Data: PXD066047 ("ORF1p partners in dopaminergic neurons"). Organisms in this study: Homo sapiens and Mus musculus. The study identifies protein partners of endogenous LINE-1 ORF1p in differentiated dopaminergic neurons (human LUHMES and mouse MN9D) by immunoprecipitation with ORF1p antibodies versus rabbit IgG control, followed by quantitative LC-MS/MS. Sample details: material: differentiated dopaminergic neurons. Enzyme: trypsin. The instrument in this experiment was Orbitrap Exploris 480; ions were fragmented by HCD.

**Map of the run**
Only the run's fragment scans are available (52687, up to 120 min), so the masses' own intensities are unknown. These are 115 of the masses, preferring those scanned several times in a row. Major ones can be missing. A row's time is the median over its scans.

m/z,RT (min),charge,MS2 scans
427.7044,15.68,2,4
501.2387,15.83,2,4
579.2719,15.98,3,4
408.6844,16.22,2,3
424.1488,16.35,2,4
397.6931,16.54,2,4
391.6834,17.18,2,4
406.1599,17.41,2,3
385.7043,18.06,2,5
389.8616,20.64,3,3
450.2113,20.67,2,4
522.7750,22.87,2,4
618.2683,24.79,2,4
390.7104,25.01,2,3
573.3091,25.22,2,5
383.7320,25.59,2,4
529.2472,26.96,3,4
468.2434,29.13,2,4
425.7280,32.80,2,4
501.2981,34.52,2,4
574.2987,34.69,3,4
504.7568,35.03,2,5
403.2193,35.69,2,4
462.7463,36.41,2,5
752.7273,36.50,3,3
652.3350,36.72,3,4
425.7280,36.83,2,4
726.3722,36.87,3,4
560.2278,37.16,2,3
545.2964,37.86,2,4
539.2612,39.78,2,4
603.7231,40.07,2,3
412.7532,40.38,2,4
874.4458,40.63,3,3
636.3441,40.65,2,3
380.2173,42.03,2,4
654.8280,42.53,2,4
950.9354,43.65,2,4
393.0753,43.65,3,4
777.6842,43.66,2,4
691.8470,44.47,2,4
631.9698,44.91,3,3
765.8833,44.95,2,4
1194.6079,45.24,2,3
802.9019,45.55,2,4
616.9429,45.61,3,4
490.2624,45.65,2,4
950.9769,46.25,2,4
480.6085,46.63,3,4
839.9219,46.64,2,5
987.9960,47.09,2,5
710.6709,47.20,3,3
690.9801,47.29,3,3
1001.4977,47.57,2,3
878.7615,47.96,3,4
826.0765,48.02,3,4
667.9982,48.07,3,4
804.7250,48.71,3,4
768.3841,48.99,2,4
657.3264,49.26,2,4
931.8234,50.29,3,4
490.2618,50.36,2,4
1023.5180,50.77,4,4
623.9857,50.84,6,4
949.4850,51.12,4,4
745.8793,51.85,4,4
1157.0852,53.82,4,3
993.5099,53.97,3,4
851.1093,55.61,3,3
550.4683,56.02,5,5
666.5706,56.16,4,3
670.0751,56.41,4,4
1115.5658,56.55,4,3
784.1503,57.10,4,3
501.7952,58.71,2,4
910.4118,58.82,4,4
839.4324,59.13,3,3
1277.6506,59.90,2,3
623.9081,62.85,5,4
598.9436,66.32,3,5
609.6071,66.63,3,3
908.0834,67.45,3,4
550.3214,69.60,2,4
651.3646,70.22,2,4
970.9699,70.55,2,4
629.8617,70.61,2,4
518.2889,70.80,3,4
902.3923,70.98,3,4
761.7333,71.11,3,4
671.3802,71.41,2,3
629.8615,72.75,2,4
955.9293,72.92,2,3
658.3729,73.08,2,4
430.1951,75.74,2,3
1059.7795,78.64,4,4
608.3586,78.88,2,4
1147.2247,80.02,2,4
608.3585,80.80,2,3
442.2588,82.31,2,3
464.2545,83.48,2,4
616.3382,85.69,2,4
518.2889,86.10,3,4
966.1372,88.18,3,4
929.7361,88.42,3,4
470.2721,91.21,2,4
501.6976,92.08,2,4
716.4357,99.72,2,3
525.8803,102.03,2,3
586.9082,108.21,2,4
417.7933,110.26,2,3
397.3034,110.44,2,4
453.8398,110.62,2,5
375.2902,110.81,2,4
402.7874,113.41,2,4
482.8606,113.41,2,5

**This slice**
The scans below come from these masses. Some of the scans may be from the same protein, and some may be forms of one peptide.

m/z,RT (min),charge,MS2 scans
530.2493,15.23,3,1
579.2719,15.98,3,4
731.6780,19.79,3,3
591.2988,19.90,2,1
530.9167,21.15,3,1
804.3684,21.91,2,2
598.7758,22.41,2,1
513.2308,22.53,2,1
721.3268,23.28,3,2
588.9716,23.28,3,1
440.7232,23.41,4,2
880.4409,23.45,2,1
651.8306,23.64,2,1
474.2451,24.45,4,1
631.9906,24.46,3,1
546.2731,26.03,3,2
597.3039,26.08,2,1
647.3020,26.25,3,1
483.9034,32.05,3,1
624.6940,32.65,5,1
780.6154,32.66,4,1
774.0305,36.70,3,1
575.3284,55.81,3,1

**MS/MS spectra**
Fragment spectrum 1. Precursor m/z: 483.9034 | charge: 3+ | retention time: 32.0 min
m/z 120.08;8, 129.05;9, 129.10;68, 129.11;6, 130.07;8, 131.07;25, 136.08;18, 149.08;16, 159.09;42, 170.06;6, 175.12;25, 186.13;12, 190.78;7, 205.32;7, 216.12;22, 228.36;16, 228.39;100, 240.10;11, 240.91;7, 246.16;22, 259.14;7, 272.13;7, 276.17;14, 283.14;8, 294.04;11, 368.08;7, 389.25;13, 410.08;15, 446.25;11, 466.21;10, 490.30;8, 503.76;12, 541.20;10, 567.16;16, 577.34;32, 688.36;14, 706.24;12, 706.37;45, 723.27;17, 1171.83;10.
Interpretation: QEWDGKESTITR [99%]
Peak assignments: y1+ 175.12, y2+ 276.17, y3+ 389.25, y4+ 490.30, y5+ 577.34, y6+ 706.37, y8++ 446.25, y9++ 503.76, y2-NH3+ 259.14, y3-H2O++ 186.13, y6-H2O+ 688.36, b2-H2O+ 240.10, b4-H2O+ 541.20, immonium W 159.09

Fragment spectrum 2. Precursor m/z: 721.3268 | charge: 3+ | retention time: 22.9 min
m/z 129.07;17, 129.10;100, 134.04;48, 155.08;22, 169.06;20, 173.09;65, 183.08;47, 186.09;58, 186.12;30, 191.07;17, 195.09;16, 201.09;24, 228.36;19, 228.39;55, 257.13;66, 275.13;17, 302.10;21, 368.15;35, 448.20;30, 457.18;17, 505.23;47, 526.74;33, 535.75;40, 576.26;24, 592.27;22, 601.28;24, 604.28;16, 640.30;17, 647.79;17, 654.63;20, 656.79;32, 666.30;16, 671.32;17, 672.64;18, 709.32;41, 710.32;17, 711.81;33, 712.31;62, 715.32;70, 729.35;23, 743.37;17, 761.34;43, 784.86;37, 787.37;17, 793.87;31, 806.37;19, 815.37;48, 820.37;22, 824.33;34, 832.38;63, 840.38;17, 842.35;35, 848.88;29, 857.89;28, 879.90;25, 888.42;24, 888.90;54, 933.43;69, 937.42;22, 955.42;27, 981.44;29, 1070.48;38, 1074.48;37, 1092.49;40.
Interpretation: EAGQFGHDIHHTAGQAGKEGD [99%]
Peak assignments: y1+ 134.04, y2+ 191.07, y4+ 448.20, y5+ 505.23, y6+ 576.26, y8+ 761.34, y9+ 832.38, y10+ 933.43, y11+ 1070.48, y11++ 535.75, y12++ 604.28, y16++ 815.37, y17++ 888.90, y19++ 981.44, y19+++ 654.63, b2+ 201.09, b8+ 842.35, b9+ 955.42, b10+ 1092.49, b17++ 857.89, y3-H2O+ 302.10, y11-H2O++ 526.74, y14-H2O++ 709.32, y16-H2O++ 806.37, y17-H2O++ 879.90, b2-H2O+ 183.08, b4-H2O+ 368.15, b8-H2O+ 824.33, b9-H2O+ 937.42, b10-H2O+ 1074.48, b12-H2O++ 656.79, b15-H2O++ 784.86, b16-H2O++ 820.37, b17-H2O++ 848.88, a2+ 173.09, p-H2O+++ 715.32, AG internal 129.07, GQ internal 186.09, GK internal 186.12, GH internal 195.09, AGQ internal 257.13, FGHD internal 457.18

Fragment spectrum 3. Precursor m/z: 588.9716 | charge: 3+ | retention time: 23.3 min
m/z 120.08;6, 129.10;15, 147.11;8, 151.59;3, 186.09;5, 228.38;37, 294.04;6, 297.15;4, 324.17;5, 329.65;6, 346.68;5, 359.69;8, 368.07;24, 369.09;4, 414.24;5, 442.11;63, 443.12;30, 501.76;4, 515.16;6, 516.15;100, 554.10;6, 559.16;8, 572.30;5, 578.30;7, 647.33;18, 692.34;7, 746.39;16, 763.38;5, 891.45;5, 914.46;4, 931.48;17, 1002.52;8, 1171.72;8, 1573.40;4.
Interpretation: LGHGVNNAAGQVGKEADK [90%]
Peak assignments: y1+ 147.11, y6+ 647.33, y6++ 324.17, y7+ 746.39, y9+ 931.48, y10+ 1002.52, y10++ 501.76, b6+ 578.30, b7+ 692.34, b7++ 346.68, b8+ 763.38, b10+ 891.45, y1-H2O+ 129.10, y5-H2O+ 572.30, y9-NH3+ 914.46, VGKE internal 414.24

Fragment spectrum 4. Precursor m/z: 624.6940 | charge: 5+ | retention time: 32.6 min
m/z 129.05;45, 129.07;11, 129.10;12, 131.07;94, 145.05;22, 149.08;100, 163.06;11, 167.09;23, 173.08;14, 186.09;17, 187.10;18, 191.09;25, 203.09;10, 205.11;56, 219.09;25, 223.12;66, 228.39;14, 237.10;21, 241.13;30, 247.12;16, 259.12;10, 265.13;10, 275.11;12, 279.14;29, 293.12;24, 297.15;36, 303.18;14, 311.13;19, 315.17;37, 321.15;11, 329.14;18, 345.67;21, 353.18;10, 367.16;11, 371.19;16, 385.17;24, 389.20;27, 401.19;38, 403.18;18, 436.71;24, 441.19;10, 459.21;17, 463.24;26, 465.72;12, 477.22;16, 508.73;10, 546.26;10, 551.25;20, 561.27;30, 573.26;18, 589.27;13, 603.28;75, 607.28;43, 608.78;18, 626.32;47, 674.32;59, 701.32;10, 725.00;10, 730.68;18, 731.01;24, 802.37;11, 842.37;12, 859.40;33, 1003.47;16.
Interpretation: GVHHGANQAGSEAGKFGQGVDNAAGQAGNEAGR [90%]
Peak assignments: y3+ 303.18, y5+ 546.26, y6+ 603.28, y7+ 674.32, y8+ 802.37, y9+ 859.40, y10++ 465.72, y23+++ 731.01, b6+++ 187.10, b8++ 401.19, b9++ 436.71, b11++ 508.73, b12++ 573.26, b13++ 608.78, b23+++ 730.68, y9-NH3+ 842.37, a2+ 129.10, VDN internal 329.14

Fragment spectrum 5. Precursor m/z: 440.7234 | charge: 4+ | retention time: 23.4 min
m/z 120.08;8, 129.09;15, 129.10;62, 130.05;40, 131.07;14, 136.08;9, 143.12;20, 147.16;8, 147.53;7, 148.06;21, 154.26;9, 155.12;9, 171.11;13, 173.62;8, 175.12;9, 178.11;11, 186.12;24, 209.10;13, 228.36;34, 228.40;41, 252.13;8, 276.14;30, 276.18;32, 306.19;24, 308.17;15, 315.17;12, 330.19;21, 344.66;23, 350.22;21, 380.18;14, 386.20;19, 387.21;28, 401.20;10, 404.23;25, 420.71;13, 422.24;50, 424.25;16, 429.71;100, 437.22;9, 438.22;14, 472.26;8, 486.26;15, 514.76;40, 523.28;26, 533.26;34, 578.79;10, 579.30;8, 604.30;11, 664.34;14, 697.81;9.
Interpretation: VAHEINHGIGQAGKEAE [99%]
Peak assignments: y1+ 148.06, y5+ 533.26, y6+ 604.30, b2+ 171.11, b3+ 308.17, b4+ 437.22, b6+ 664.34, b7++ 401.20, b8++ 429.71, b9++ 486.26, b10++ 514.76, b11++ 578.79, b11+++ 386.20, y1-H2O+ 130.05, b8-H2O++ 420.71, a2+ 143.12, GKE internal 315.17

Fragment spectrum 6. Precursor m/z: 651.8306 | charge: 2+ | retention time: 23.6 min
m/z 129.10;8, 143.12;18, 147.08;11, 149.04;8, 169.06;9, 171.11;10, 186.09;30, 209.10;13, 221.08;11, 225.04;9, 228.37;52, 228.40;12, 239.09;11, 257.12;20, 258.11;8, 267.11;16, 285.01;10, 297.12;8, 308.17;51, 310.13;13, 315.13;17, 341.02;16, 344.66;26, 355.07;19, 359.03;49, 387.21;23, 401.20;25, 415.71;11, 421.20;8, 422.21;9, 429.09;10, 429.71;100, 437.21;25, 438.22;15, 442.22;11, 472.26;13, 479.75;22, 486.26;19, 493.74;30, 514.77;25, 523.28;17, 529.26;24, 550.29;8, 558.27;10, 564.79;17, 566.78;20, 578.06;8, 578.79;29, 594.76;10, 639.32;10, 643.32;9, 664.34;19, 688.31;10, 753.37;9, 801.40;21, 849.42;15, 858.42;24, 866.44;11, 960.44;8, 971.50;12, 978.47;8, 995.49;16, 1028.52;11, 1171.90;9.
Against scan 5, this peptide measures about 457.22 Da lighter. The peaks in common include scan 5's b3+, b4+, b6+, b7++, b8++, b9++, b10++ and b11++. Shifted by that mass: scan 5's y6+ to 147.08 (y2+ here).
Interpretation: VAHEINHGIGQAG [99%]
Peak assignments: y2+ 147.08, y7+ 639.32, y8+ 753.37, y9+ 866.44, y10+ 995.49, y11++ 566.78, b2+ 171.11, b3+ 308.17, b4+ 437.21, b5+ 550.29, b6+ 664.34, b7+ 801.40, b7++ 401.20, b8+ 858.42, b8++ 429.71, b9+ 971.50, b9++ 486.26, b10+ 1028.52, b10++ 514.77, b11++ 578.79, y3-H2O+ 257.12, y3-NH3+ 258.11, y4-NH3+ 315.13, y9-NH3+ 849.42, y10-NH3+ 978.47, y11-NH3++ 558.27, b8-NH3++ 421.20, a2+ 143.12, p-NH3++ 643.32, GQ internal 186.09, AH internal 209.10, HE internal 267.11, INHG internal 422.21

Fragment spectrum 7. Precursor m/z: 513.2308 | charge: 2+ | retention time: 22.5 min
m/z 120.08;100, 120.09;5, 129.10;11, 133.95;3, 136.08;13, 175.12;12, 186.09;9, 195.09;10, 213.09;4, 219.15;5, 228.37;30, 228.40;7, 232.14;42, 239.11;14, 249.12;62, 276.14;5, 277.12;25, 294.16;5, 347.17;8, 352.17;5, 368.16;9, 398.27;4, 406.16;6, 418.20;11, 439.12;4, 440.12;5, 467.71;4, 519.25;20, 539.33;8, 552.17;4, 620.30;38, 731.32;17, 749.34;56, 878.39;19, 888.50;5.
Interpretation: FEETTADGR [99%]
Peak assignments: y1+ 175.12, y2+ 232.14, y3+ 347.17, y4+ 418.20, y5+ 519.25, y6+ 620.30, y7+ 749.34, y8+ 878.39, b2+ 277.12, b3+ 406.16, a2+ 249.12, immonium F 120.08

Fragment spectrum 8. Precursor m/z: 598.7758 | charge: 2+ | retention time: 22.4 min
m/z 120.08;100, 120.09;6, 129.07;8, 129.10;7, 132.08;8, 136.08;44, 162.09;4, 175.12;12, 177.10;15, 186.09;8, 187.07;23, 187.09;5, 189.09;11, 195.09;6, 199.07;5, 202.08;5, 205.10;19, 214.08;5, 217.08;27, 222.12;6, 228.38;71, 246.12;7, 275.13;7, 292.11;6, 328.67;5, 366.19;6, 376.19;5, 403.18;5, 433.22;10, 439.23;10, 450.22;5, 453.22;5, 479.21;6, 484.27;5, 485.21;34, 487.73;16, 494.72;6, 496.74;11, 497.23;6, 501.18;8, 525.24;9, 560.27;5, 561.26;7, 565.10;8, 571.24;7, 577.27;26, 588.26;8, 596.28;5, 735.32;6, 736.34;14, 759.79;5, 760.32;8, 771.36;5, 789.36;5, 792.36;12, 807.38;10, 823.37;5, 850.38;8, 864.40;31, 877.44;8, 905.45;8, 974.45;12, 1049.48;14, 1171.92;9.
Interpretation: FGQGAHHGLSEG [99%]
Peak assignments: y3+ 292.11, y7+ 736.34, y8+ 807.38, y9+ 864.40, y11+ 1049.48, y11++ 525.24, b2+ 205.10, b7+ 735.32, b8+ 792.36, b9+ 905.45, b9++ 453.22, b10++ 496.74, b11++ 561.26, y2-H2O+ 187.07, y8-H2O+ 789.36, b2-H2O+ 187.09, b10-H2O+ 974.45, b10-H2O++ 487.73, a2+ 177.10, a9+ 877.44, GA internal 129.07, GQ internal 186.09, SE-CO internal 189.09, HG internal 195.09, SE-H2O internal 199.07, SE internal 217.08, HH internal 275.13, immonium F 120.08

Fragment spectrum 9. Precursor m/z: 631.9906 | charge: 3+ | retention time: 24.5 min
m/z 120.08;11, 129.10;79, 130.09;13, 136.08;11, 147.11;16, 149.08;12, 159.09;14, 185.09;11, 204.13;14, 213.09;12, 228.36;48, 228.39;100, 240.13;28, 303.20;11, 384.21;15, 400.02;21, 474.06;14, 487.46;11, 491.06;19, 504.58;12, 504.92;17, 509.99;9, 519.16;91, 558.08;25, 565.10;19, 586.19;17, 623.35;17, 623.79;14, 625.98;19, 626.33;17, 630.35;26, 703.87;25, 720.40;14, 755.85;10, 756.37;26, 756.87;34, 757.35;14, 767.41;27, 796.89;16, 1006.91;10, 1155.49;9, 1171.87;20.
Interpretation: ETEKFGQGIHHAAGQVGK [90%]
Peak assignments: y1+ 147.11, y2+ 204.13, y3+ 303.20, y7+ 630.35, y8+ 767.41, y8++ 384.21, y14++ 703.87, y1-H2O+ 129.10, y1-NH3+ 130.09, b2-H2O+ 213.09, p-H2O+++ 625.98, immonium F 120.08

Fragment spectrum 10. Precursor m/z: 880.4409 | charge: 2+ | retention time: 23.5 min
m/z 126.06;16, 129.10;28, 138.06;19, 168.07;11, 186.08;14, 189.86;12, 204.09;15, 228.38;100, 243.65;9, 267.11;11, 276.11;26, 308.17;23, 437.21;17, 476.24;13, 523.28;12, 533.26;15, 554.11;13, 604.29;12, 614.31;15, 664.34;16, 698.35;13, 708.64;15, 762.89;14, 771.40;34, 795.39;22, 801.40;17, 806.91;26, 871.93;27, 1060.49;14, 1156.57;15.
Same neutral mass as scan 5, at another charge and at about the same time. The peaks in common include that scan's b3+, b4+, b6+, y5+ and y6+.
Interpretation: VAHEINHGIGQAGKEAE [99%]
Peak assignments: y4+ 476.24, y5+ 533.26, y6+ 604.29, y15++ 795.39, b3+ 308.17, b4+ 437.21, b6+ 664.34, b7+ 801.40, b11+ 1156.57, b12++ 614.31, b15++ 771.40, b16++ 806.91, b14-NH3++ 698.35, b15-NH3++ 762.89, p-NH3++ 871.93

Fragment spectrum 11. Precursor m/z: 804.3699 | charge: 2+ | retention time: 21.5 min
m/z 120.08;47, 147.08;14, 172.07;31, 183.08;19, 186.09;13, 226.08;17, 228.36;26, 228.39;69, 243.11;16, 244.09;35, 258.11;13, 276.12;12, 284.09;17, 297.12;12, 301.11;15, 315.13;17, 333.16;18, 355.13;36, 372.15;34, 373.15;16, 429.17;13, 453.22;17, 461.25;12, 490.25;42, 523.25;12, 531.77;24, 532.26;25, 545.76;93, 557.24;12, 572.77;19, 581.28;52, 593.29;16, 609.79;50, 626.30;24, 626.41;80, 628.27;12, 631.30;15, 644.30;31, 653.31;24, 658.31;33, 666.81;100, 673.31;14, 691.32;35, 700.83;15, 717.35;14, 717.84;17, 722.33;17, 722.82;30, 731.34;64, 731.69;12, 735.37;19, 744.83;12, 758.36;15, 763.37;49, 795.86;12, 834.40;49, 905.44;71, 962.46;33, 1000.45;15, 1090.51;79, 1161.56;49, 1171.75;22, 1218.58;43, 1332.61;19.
Interpretation: FGQGVHHAAGQAGNEAG [99%]
Peak assignments: y2+ 147.08, y3+ 276.12, b3+ 333.16, b6+ 626.30, b7+ 763.37, b8+ 834.40, b9+ 905.44, b9++ 453.22, b10+ 962.46, b11+ 1090.51, b11++ 545.76, b12+ 1161.56, b12++ 581.28, b13+ 1218.58, b13++ 609.79, b14+ 1332.61, b14++ 666.81, b15++ 731.34, y3-H2O+ 258.11, y4-H2O+ 372.15, y5-H2O+ 429.17, y7-H2O+ 628.27, b4-NH3+ 373.15, b12-NH3++ 572.77, b14-NH3++ 658.31, b15-H2O++ 722.33, b15-NH3++ 722.82, a7+ 735.37, p-NH3++ 795.86, GN internal 172.07, GQ internal 186.09, NE-H2O internal 226.08, GQG internal 243.11, NE internal 244.09, NEA-H2O internal 297.12, GNE internal 301.11, NEA internal 315.13, immonium F 120.08

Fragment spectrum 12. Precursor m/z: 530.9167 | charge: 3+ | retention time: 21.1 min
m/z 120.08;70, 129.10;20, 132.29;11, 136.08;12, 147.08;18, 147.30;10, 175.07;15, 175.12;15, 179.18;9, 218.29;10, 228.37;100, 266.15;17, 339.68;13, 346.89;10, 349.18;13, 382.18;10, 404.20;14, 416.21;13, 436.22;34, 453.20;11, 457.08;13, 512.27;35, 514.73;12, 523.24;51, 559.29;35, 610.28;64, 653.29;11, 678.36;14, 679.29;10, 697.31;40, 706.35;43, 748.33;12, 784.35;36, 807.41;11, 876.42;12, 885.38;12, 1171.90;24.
Interpretation: SSREVFTSSSSSSSR [99%]
Peak assignments: y1+ 175.12, y3+ 349.18, y4+ 436.22, y5+ 523.24, y6+ 610.28, y7+ 697.31, y8+ 784.35, y9+ 885.38, b2+ 175.07, b5+ 559.29, b6+ 706.35, b7+ 807.41, b7++ 404.20, y7-H2O+ 679.29, b8-H2O+ 876.42, a2+ 147.08, a6+ 678.36, immonium F 120.08

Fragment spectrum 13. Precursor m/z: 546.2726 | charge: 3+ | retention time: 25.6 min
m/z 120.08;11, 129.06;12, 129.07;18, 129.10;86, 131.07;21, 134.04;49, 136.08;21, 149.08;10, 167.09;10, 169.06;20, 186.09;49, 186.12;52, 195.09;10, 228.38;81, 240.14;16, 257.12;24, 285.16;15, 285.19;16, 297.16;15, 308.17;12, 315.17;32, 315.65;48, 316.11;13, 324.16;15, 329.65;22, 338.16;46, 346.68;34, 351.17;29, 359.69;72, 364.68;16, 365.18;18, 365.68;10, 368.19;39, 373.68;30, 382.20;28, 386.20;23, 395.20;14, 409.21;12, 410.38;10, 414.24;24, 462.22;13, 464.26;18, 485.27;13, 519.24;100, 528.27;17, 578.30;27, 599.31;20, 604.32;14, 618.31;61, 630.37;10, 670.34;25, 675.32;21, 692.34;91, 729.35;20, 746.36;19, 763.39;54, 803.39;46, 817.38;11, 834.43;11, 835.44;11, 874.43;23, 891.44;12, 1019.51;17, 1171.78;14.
Compared with scan 3, this peptide measures about 128.10 Da lighter. Recurring here: scan 3's b6+, b7+, b7++, b8+ and b10+. Shifted by that mass: that scan's y6+ to 519.24 (y5+ here), y7+ to 618.31 (y6+ here), y9+ to 803.39 (y8+ here), y10+ to 874.43 (y9+ here).
Interpretation: LGHGVNNAAGQVGKEAD [99%]
Peak assignments: y1+ 134.04, y4+ 462.22, y5+ 519.24, y6+ 618.31, y7+ 746.36, y7++ 373.68, y8+ 803.39, y9+ 874.43, b3+ 308.17, b5+ 464.26, b6+ 578.30, b7+ 692.34, b7++ 346.68, b8+ 763.39, b8++ 382.20, b9+ 834.43, b10+ 891.44, b11+ 1019.51, y3-H2O+ 316.11, y7-NH3+ 729.35, y7-H2O++ 364.68, y7-NH3++ 365.18, b7-NH3+ 675.32, b7-NH3++ 338.16, b9-NH3+ 817.38, b9-NH3++ 409.21, AG internal 129.07, GH-CO internal 167.09, NA internal 186.09, GK internal 186.12, GH internal 195.09, NAA internal 257.12, GQV internal 285.16, VGK internal 285.19, GKE-H2O internal 297.16, GKE internal 315.17, GKEA internal 386.20, VGKE internal 414.24

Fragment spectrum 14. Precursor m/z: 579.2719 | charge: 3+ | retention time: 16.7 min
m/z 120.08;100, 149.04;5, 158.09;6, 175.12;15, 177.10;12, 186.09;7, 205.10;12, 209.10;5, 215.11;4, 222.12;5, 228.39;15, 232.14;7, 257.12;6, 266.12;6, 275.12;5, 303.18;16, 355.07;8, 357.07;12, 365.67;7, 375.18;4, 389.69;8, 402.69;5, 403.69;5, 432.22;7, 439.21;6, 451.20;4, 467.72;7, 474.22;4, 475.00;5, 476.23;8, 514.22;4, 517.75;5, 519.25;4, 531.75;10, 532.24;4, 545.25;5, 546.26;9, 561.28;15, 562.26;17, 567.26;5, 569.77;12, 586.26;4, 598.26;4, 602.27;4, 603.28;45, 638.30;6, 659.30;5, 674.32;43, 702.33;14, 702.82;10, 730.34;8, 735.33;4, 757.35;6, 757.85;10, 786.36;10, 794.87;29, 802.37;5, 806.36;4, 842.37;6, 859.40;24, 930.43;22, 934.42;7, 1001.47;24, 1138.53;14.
Interpretation: FGQGAHHAAGQAGNEAGR [99%]
Peak assignments: y1+ 175.12, y2+ 232.14, y3+ 303.18, y4+ 432.22, y5+ 546.26, y6+ 603.28, y7+ 674.32, y8+ 802.37, y9+ 859.40, y10+ 930.43, y11+ 1001.47, y12+ 1138.53, y12++ 569.77, y13++ 638.30, y15++ 702.33, y17++ 794.87, b2+ 205.10, b6+ 598.26, b7+ 735.33, b8+ 806.36, b8++ 403.69, b9++ 439.21, b10+ 934.42, b10++ 467.72, b11++ 531.75, b12++ 567.26, y1-NH3+ 158.09, y2-NH3+ 215.11, y6-NH3+ 586.26, y9-NH3+ 842.37, y16-H2O++ 757.35, y16-NH3++ 757.85, y17-NH3++ 786.36, a2+ 177.10, GQ internal 186.09, AH internal 209.10, GAH internal 266.12, HH internal 275.12, immonium F 120.08

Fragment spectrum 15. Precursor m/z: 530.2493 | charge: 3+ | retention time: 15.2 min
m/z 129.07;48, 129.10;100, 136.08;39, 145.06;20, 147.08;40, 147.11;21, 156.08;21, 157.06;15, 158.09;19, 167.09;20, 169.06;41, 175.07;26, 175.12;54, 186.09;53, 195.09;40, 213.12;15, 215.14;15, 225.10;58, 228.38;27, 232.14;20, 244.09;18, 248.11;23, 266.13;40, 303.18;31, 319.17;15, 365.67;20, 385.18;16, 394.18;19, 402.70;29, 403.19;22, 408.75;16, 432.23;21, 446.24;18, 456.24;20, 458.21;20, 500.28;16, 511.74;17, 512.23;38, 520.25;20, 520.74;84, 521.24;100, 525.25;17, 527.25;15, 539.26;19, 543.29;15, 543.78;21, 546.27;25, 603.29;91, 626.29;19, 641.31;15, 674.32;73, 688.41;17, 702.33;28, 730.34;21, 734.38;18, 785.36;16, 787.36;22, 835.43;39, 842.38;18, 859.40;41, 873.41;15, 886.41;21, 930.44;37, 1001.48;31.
Relative to scan 14, the neutral mass is about 147.07 Da lighter. The peaks in common include scan 14's y3+, y5+, y6+, y7+, y9+, y10+, y11+ and y15++. Shifted by that mass, divided by the ion's charge: that scan's b9++ to 365.67 (b8++ here), b10+ to 787.36 (b9+ here), b10++ to 394.18 (b9++ here), b11++ to 458.21 (b10++ here).
Interpretation: GQGAHHAAGQAGNEAGR [99%]
Peak assignments: y1+ 175.12, y2+ 232.14, y3+ 303.18, y5+ 546.27, y6+ 603.29, y7+ 674.32, y9+ 859.40, y10+ 930.44, y11+ 1001.48, y15++ 702.33, b2+ 186.09, b8+ 730.34, b8++ 365.67, b9+ 787.36, b9++ 394.18, b10++ 458.21, y8-NH3+ 785.36, y9-NH3+ 842.38, b2-NH3+ 169.06, b3-H2O+ 225.10, b9-H2O++ 385.18, a2+ 158.09, GA internal 129.07, NE internal 244.09, GAH internal 266.13

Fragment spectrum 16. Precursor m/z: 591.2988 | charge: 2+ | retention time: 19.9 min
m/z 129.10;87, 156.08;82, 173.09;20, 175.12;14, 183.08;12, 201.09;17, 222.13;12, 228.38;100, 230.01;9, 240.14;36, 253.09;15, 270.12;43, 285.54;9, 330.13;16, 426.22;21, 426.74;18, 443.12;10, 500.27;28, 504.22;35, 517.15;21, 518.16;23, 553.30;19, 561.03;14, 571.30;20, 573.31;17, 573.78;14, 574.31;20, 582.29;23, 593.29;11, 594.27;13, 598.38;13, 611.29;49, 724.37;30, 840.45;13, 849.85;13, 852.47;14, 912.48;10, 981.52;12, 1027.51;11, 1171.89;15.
Interpretation: EAEKLGQGVNH [99%]
Peak assignments: y1+ 156.08, y2+ 270.12, y4+ 426.22, y6+ 611.29, y7+ 724.37, y8+ 852.47, y8++ 426.74, y9+ 981.52, b2+ 201.09, b3+ 330.13, b5+ 571.30, b9+ 912.48, y2-NH3+ 253.09, y6-NH3+ 594.27, b2-H2O+ 183.08, b5-H2O+ 553.30, a2+ 173.09, p-H2O++ 582.29

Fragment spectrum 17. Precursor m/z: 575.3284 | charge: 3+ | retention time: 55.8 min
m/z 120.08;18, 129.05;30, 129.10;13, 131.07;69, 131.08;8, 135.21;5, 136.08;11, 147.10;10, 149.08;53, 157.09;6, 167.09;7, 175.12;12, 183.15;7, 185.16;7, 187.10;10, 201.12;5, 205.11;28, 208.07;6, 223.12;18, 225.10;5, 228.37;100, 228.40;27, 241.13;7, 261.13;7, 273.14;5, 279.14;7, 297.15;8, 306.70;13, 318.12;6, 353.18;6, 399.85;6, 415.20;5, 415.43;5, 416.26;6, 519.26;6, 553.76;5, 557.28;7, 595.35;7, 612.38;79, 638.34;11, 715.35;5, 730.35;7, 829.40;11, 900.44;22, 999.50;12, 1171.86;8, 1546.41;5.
Interpretation: KEQTADGVAVIPVLQR [90%]
Peak assignments: y1+ 175.12, y3+ 416.26, y5+ 612.38, y5++ 306.70, b8+ 829.40, b8++ 415.20, b9+ 900.44, b10+ 999.50, y5-NH3+ 595.35

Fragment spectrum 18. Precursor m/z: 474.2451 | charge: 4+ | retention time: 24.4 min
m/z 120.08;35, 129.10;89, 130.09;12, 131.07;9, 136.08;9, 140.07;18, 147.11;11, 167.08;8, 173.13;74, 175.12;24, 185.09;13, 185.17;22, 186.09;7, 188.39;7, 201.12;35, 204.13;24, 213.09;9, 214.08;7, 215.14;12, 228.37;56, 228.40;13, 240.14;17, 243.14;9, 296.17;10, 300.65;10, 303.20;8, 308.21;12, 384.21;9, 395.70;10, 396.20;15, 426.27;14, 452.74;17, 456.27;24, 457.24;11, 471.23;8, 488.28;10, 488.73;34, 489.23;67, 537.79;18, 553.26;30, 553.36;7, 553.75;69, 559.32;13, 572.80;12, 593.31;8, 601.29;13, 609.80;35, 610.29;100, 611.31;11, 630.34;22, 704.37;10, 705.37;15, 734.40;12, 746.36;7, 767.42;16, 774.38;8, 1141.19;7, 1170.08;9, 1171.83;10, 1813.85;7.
Same neutral mass as scan 9, at another charge and at about the same time. The peaks in common include scan 9's y1+, y2+, y3+, y8+ and y8++.
Interpretation: ETEKFGQGIHHAAGQVGK [99%]
Peak assignments: y1+ 147.11, y2+ 204.13, y3+ 303.20, y5+ 488.28, y6+ 559.32, y8+ 767.42, y8++ 384.21, y9++ 452.74, y11++ 537.79, y13++ 630.34, y1-H2O+ 129.10, y1-NH3+ 130.09, y12-NH3++ 593.31, b2-H2O+ 213.09, immonium F 120.08

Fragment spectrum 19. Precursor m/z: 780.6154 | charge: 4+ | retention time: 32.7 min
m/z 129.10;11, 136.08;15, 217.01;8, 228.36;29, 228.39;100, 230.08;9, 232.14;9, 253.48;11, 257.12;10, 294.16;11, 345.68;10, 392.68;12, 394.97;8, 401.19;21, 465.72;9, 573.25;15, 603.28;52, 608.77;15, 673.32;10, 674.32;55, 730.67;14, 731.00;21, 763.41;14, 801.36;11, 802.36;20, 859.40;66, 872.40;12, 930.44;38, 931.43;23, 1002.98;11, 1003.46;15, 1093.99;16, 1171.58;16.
The same neutral mass as scan 4, at another charge and at about the same time. The peaks in common include scan 4's b12++, b13++, b23+++, y6+, y7+, y9+, y10++ and y23+++.
Interpretation: GVHHGANQAGSEAGKFGQGVDNAAGQAGNEAGR [90%]
Peak assignments: y2+ 232.14, y6+ 603.28, y7+ 674.32, y9+ 859.40, y10+ 930.44, y10++ 465.72, y23+++ 731.00, b3+ 294.16, b7+ 673.32, b8+ 801.36, b8++ 401.19, b9+ 872.40, b12++ 573.25, b13++ 608.77, b21++ 1002.98, b23+++ 730.67, b8-NH3++ 392.68, a2+ 129.10, DN internal 230.08, QAG internal 257.12

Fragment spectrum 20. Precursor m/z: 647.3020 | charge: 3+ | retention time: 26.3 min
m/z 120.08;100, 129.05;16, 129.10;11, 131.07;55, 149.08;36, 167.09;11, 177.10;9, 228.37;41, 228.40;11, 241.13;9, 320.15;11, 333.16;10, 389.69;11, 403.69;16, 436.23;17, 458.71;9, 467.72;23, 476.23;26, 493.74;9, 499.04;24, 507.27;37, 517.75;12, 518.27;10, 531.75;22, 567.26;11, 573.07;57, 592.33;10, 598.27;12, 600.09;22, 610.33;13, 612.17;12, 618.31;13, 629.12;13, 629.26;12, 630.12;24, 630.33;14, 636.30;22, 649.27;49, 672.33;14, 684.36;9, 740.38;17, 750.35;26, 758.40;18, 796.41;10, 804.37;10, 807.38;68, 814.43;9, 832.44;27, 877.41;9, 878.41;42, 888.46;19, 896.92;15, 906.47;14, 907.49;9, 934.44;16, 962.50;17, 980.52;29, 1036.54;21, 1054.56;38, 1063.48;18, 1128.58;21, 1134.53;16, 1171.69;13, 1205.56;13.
Against scan 14, the neutral mass is about 204.09 Da heavier. The peaks in common include that scan's b6+, b8++, b10+, b10++, b11++ and b12++. Moved by the same mass: that scan's y2+ to 436.23 (y4+ here), y3+ to 507.27 (y5+ here), y4+ to 636.30 (y6+ here), y5+ to 750.35 (y7+ here), y6+ to 807.38 (y8+ here).
Interpretation: FGQGAHHAAGQAGNEAGRFG [99%]
Peak assignments: y4+ 436.23, y5+ 507.27, y6+ 636.30, y7+ 750.35, y8+ 807.38, y9+ 878.41, y11+ 1063.48, y12+ 1134.53, y13+ 1205.56, y17++ 804.37, y19++ 896.92, b3+ 333.16, b6+ 598.27, b8++ 403.69, b9+ 877.41, b10+ 934.44, b10++ 467.72, b11++ 531.75, b12++ 567.26, y6-H2O+ 618.31, b10-H2O++ 458.71, a2+ 177.10, immonium F 120.08

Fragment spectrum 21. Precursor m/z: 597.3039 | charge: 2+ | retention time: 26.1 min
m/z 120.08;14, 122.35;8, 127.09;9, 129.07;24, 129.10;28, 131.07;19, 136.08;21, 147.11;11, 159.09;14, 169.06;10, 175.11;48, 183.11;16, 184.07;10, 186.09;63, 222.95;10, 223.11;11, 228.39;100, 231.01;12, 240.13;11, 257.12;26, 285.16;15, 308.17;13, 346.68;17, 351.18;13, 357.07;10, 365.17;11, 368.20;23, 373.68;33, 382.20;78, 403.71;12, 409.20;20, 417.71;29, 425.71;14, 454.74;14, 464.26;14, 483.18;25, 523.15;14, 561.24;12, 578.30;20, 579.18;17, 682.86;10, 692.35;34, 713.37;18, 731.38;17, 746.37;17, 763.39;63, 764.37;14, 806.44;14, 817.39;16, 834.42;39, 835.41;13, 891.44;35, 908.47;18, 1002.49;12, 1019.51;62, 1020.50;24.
Compared with scan 13, this peptide measures about 443.20 Da lighter. Recurring here: that scan's b6+, b7+, b7++, b8+, b8++, b9+, b10+ and b11+. Moved by the same mass: that scan's y6+ to 175.11 (y2+ here).
Interpretation: LGHGVNNAAGQVG [99%]
Peak assignments: y2+ 175.11, b3+ 308.17, b5+ 464.26, b6+ 578.30, b7+ 692.35, b7++ 346.68, b8+ 763.39, b8++ 382.20, b9+ 834.42, b9++ 417.71, b10+ 891.44, b11+ 1019.51, y3-H2O+ 285.16, b8-NH3+ 746.37, b8-NH3++ 373.68, b9-NH3+ 817.39, b9-NH3++ 409.20, b11-NH3+ 1002.49, AG internal 129.07, NA internal 186.09, NAA internal 257.12, GHGV internal 351.18

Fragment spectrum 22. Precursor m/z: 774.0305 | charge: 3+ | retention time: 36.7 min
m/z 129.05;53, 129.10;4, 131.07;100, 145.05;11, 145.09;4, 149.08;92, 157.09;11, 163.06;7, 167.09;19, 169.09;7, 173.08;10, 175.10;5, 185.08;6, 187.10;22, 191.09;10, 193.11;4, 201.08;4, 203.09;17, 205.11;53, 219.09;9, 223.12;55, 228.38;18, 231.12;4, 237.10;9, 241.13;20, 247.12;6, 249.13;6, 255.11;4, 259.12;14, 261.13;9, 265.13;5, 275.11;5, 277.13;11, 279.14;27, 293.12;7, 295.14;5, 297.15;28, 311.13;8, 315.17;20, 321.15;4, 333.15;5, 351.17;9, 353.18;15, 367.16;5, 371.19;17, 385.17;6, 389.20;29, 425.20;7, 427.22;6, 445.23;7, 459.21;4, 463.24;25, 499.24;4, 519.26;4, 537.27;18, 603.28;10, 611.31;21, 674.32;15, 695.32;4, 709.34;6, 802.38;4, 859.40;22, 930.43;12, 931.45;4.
Compared with scan 14, the neutral mass is about 584.28 Da heavier. Recurring here: that scan's y6+, y7+, y8+, y9+ and y10+.
Interpretation: GNEAGRFGQGAHHAAGQAGNEAGR [75%]
Peak assignments: y6+ 603.28, y7+ 674.32, y8+ 802.38, y9+ 859.40, y10+ 930.43, b9++ 459.21

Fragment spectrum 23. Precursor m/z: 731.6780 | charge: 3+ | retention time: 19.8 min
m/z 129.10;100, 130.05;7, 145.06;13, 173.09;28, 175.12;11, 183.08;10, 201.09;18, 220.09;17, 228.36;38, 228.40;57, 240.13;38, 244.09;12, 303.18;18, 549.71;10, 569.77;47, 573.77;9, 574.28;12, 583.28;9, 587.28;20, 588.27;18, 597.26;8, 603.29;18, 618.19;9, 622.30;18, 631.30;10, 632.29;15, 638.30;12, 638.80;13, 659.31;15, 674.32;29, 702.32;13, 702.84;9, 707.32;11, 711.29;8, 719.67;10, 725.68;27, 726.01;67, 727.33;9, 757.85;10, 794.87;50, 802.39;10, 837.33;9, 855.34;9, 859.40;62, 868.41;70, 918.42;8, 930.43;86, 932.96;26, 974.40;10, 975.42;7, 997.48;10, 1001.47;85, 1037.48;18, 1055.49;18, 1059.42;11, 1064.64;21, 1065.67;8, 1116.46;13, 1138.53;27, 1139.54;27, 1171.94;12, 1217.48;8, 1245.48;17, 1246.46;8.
Compared with scan 14, the neutral mass is about 457.22 Da heavier. The peaks in common include that scan's y9+, y10+, y11+, y12+, y12++, y13++, y15++ and y17++. Moved by the same mass, divided by the ion's charge: scan 14's b6+ to 1055.49 (b10+ here), b8++ to 632.29 (b12++ here).
Interpretation: EAEKFGQGAHHAAGQAGNEAGR [99%]
Peak assignments: y1+ 175.12, y3+ 303.18, y6+ 603.29, y7+ 674.32, y8+ 802.39, y9+ 859.40, y10+ 930.43, y11+ 1001.47, y12+ 1138.53, y12++ 569.77, y13++ 638.30, y15++ 702.32, y17++ 794.87, y18++ 868.41, b2+ 201.09, b9+ 918.42, b10+ 1055.49, b12++ 632.29, y16-NH3++ 757.85, b2-H2O+ 183.08, b5-H2O+ 587.28, b5-NH3+ 588.27, b10-H2O+ 1037.48, b13-NH3++ 659.31, a2+ 173.09, p-H2O+++ 725.68, p-NH3+++ 726.01, NE internal 244.09, y13++ M+1 638.80, y12+ M+1 1139.54

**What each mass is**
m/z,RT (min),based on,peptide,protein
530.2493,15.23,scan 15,GQGAHHAAGQAGNEAGR,SBSN
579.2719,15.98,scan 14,FGQGAHHAAGQAGNEAGR,SBSN
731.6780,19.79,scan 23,EAEKFGQGAHHAAGQAGNEAGR,SBSN
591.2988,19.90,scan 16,EAEKLGQGVNH,SBSN
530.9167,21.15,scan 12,SSREVFTSSSSSSSR,"KRT16 (or a close relative), a contaminant"
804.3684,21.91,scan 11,FGQGVHHAAGQAGNEAG,SBSN
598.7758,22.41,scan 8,FGQGAHHGLSEG,SBSN
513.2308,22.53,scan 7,FEETTADGR,FABP5
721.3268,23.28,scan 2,EAGQFGHDIHHTAGQAGKEGD,SBSN
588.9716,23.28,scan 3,LGHGVNNAAGQVGKEADK,SBSN
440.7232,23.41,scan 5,VAHEINHGIGQAGKEAE,SBSN
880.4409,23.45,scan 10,VAHEINHGIGQAGKEAE,SBSN
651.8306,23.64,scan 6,VAHEINHGIGQAG,SBSN
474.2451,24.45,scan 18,ETEKFGQGIHHAAGQVGK,SBSN
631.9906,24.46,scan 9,ETEKFGQGIHHAAGQVGK,SBSN
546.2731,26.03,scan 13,LGHGVNNAAGQVGKEAD,SBSN
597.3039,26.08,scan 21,LGHGVNNAAGQVG,SBSN
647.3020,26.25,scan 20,FGQGAHHAAGQAGNEAGRFG,SBSN
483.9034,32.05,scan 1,QEWDGKESTITR,FABP5 (or a close relative)
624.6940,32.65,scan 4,GVHHGANQAGSEAGKFGQGVDNAAGQAGNEAGR,SBSN
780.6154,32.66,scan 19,GVHHGANQAGSEAGKFGQGVDNAAGQAGNEAGR,SBSN
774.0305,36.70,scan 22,GNEAGRFGQGAHHAAGQAGNEAGR (uncertain),"SBSN, if the peptide is right"
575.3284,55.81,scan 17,KEQTADGVAVIPVLQR,NUDT5

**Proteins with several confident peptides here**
- Scans 1 and 7: 2 peptides of Fatty acid-binding protein 5 (FABP5, Q01469). These scans cover residues 73-81 and 98-109 of its 135 residues. 1 of the peptides could also come from a close relative.
- Scans 2, 3, 4, 5, 6, 8, 9, 10, 11, 13, 14, 15, 16, 18, 19, 20, 21 and 23: 15 peptides of Suprabasin (SBSN, Q6UWP8). These scans cover residues 97-113, 115-132, 137-186, 206-217, 220-261, 418-438 and 490-500 of its 590 residues. Scan 22 may belong here too.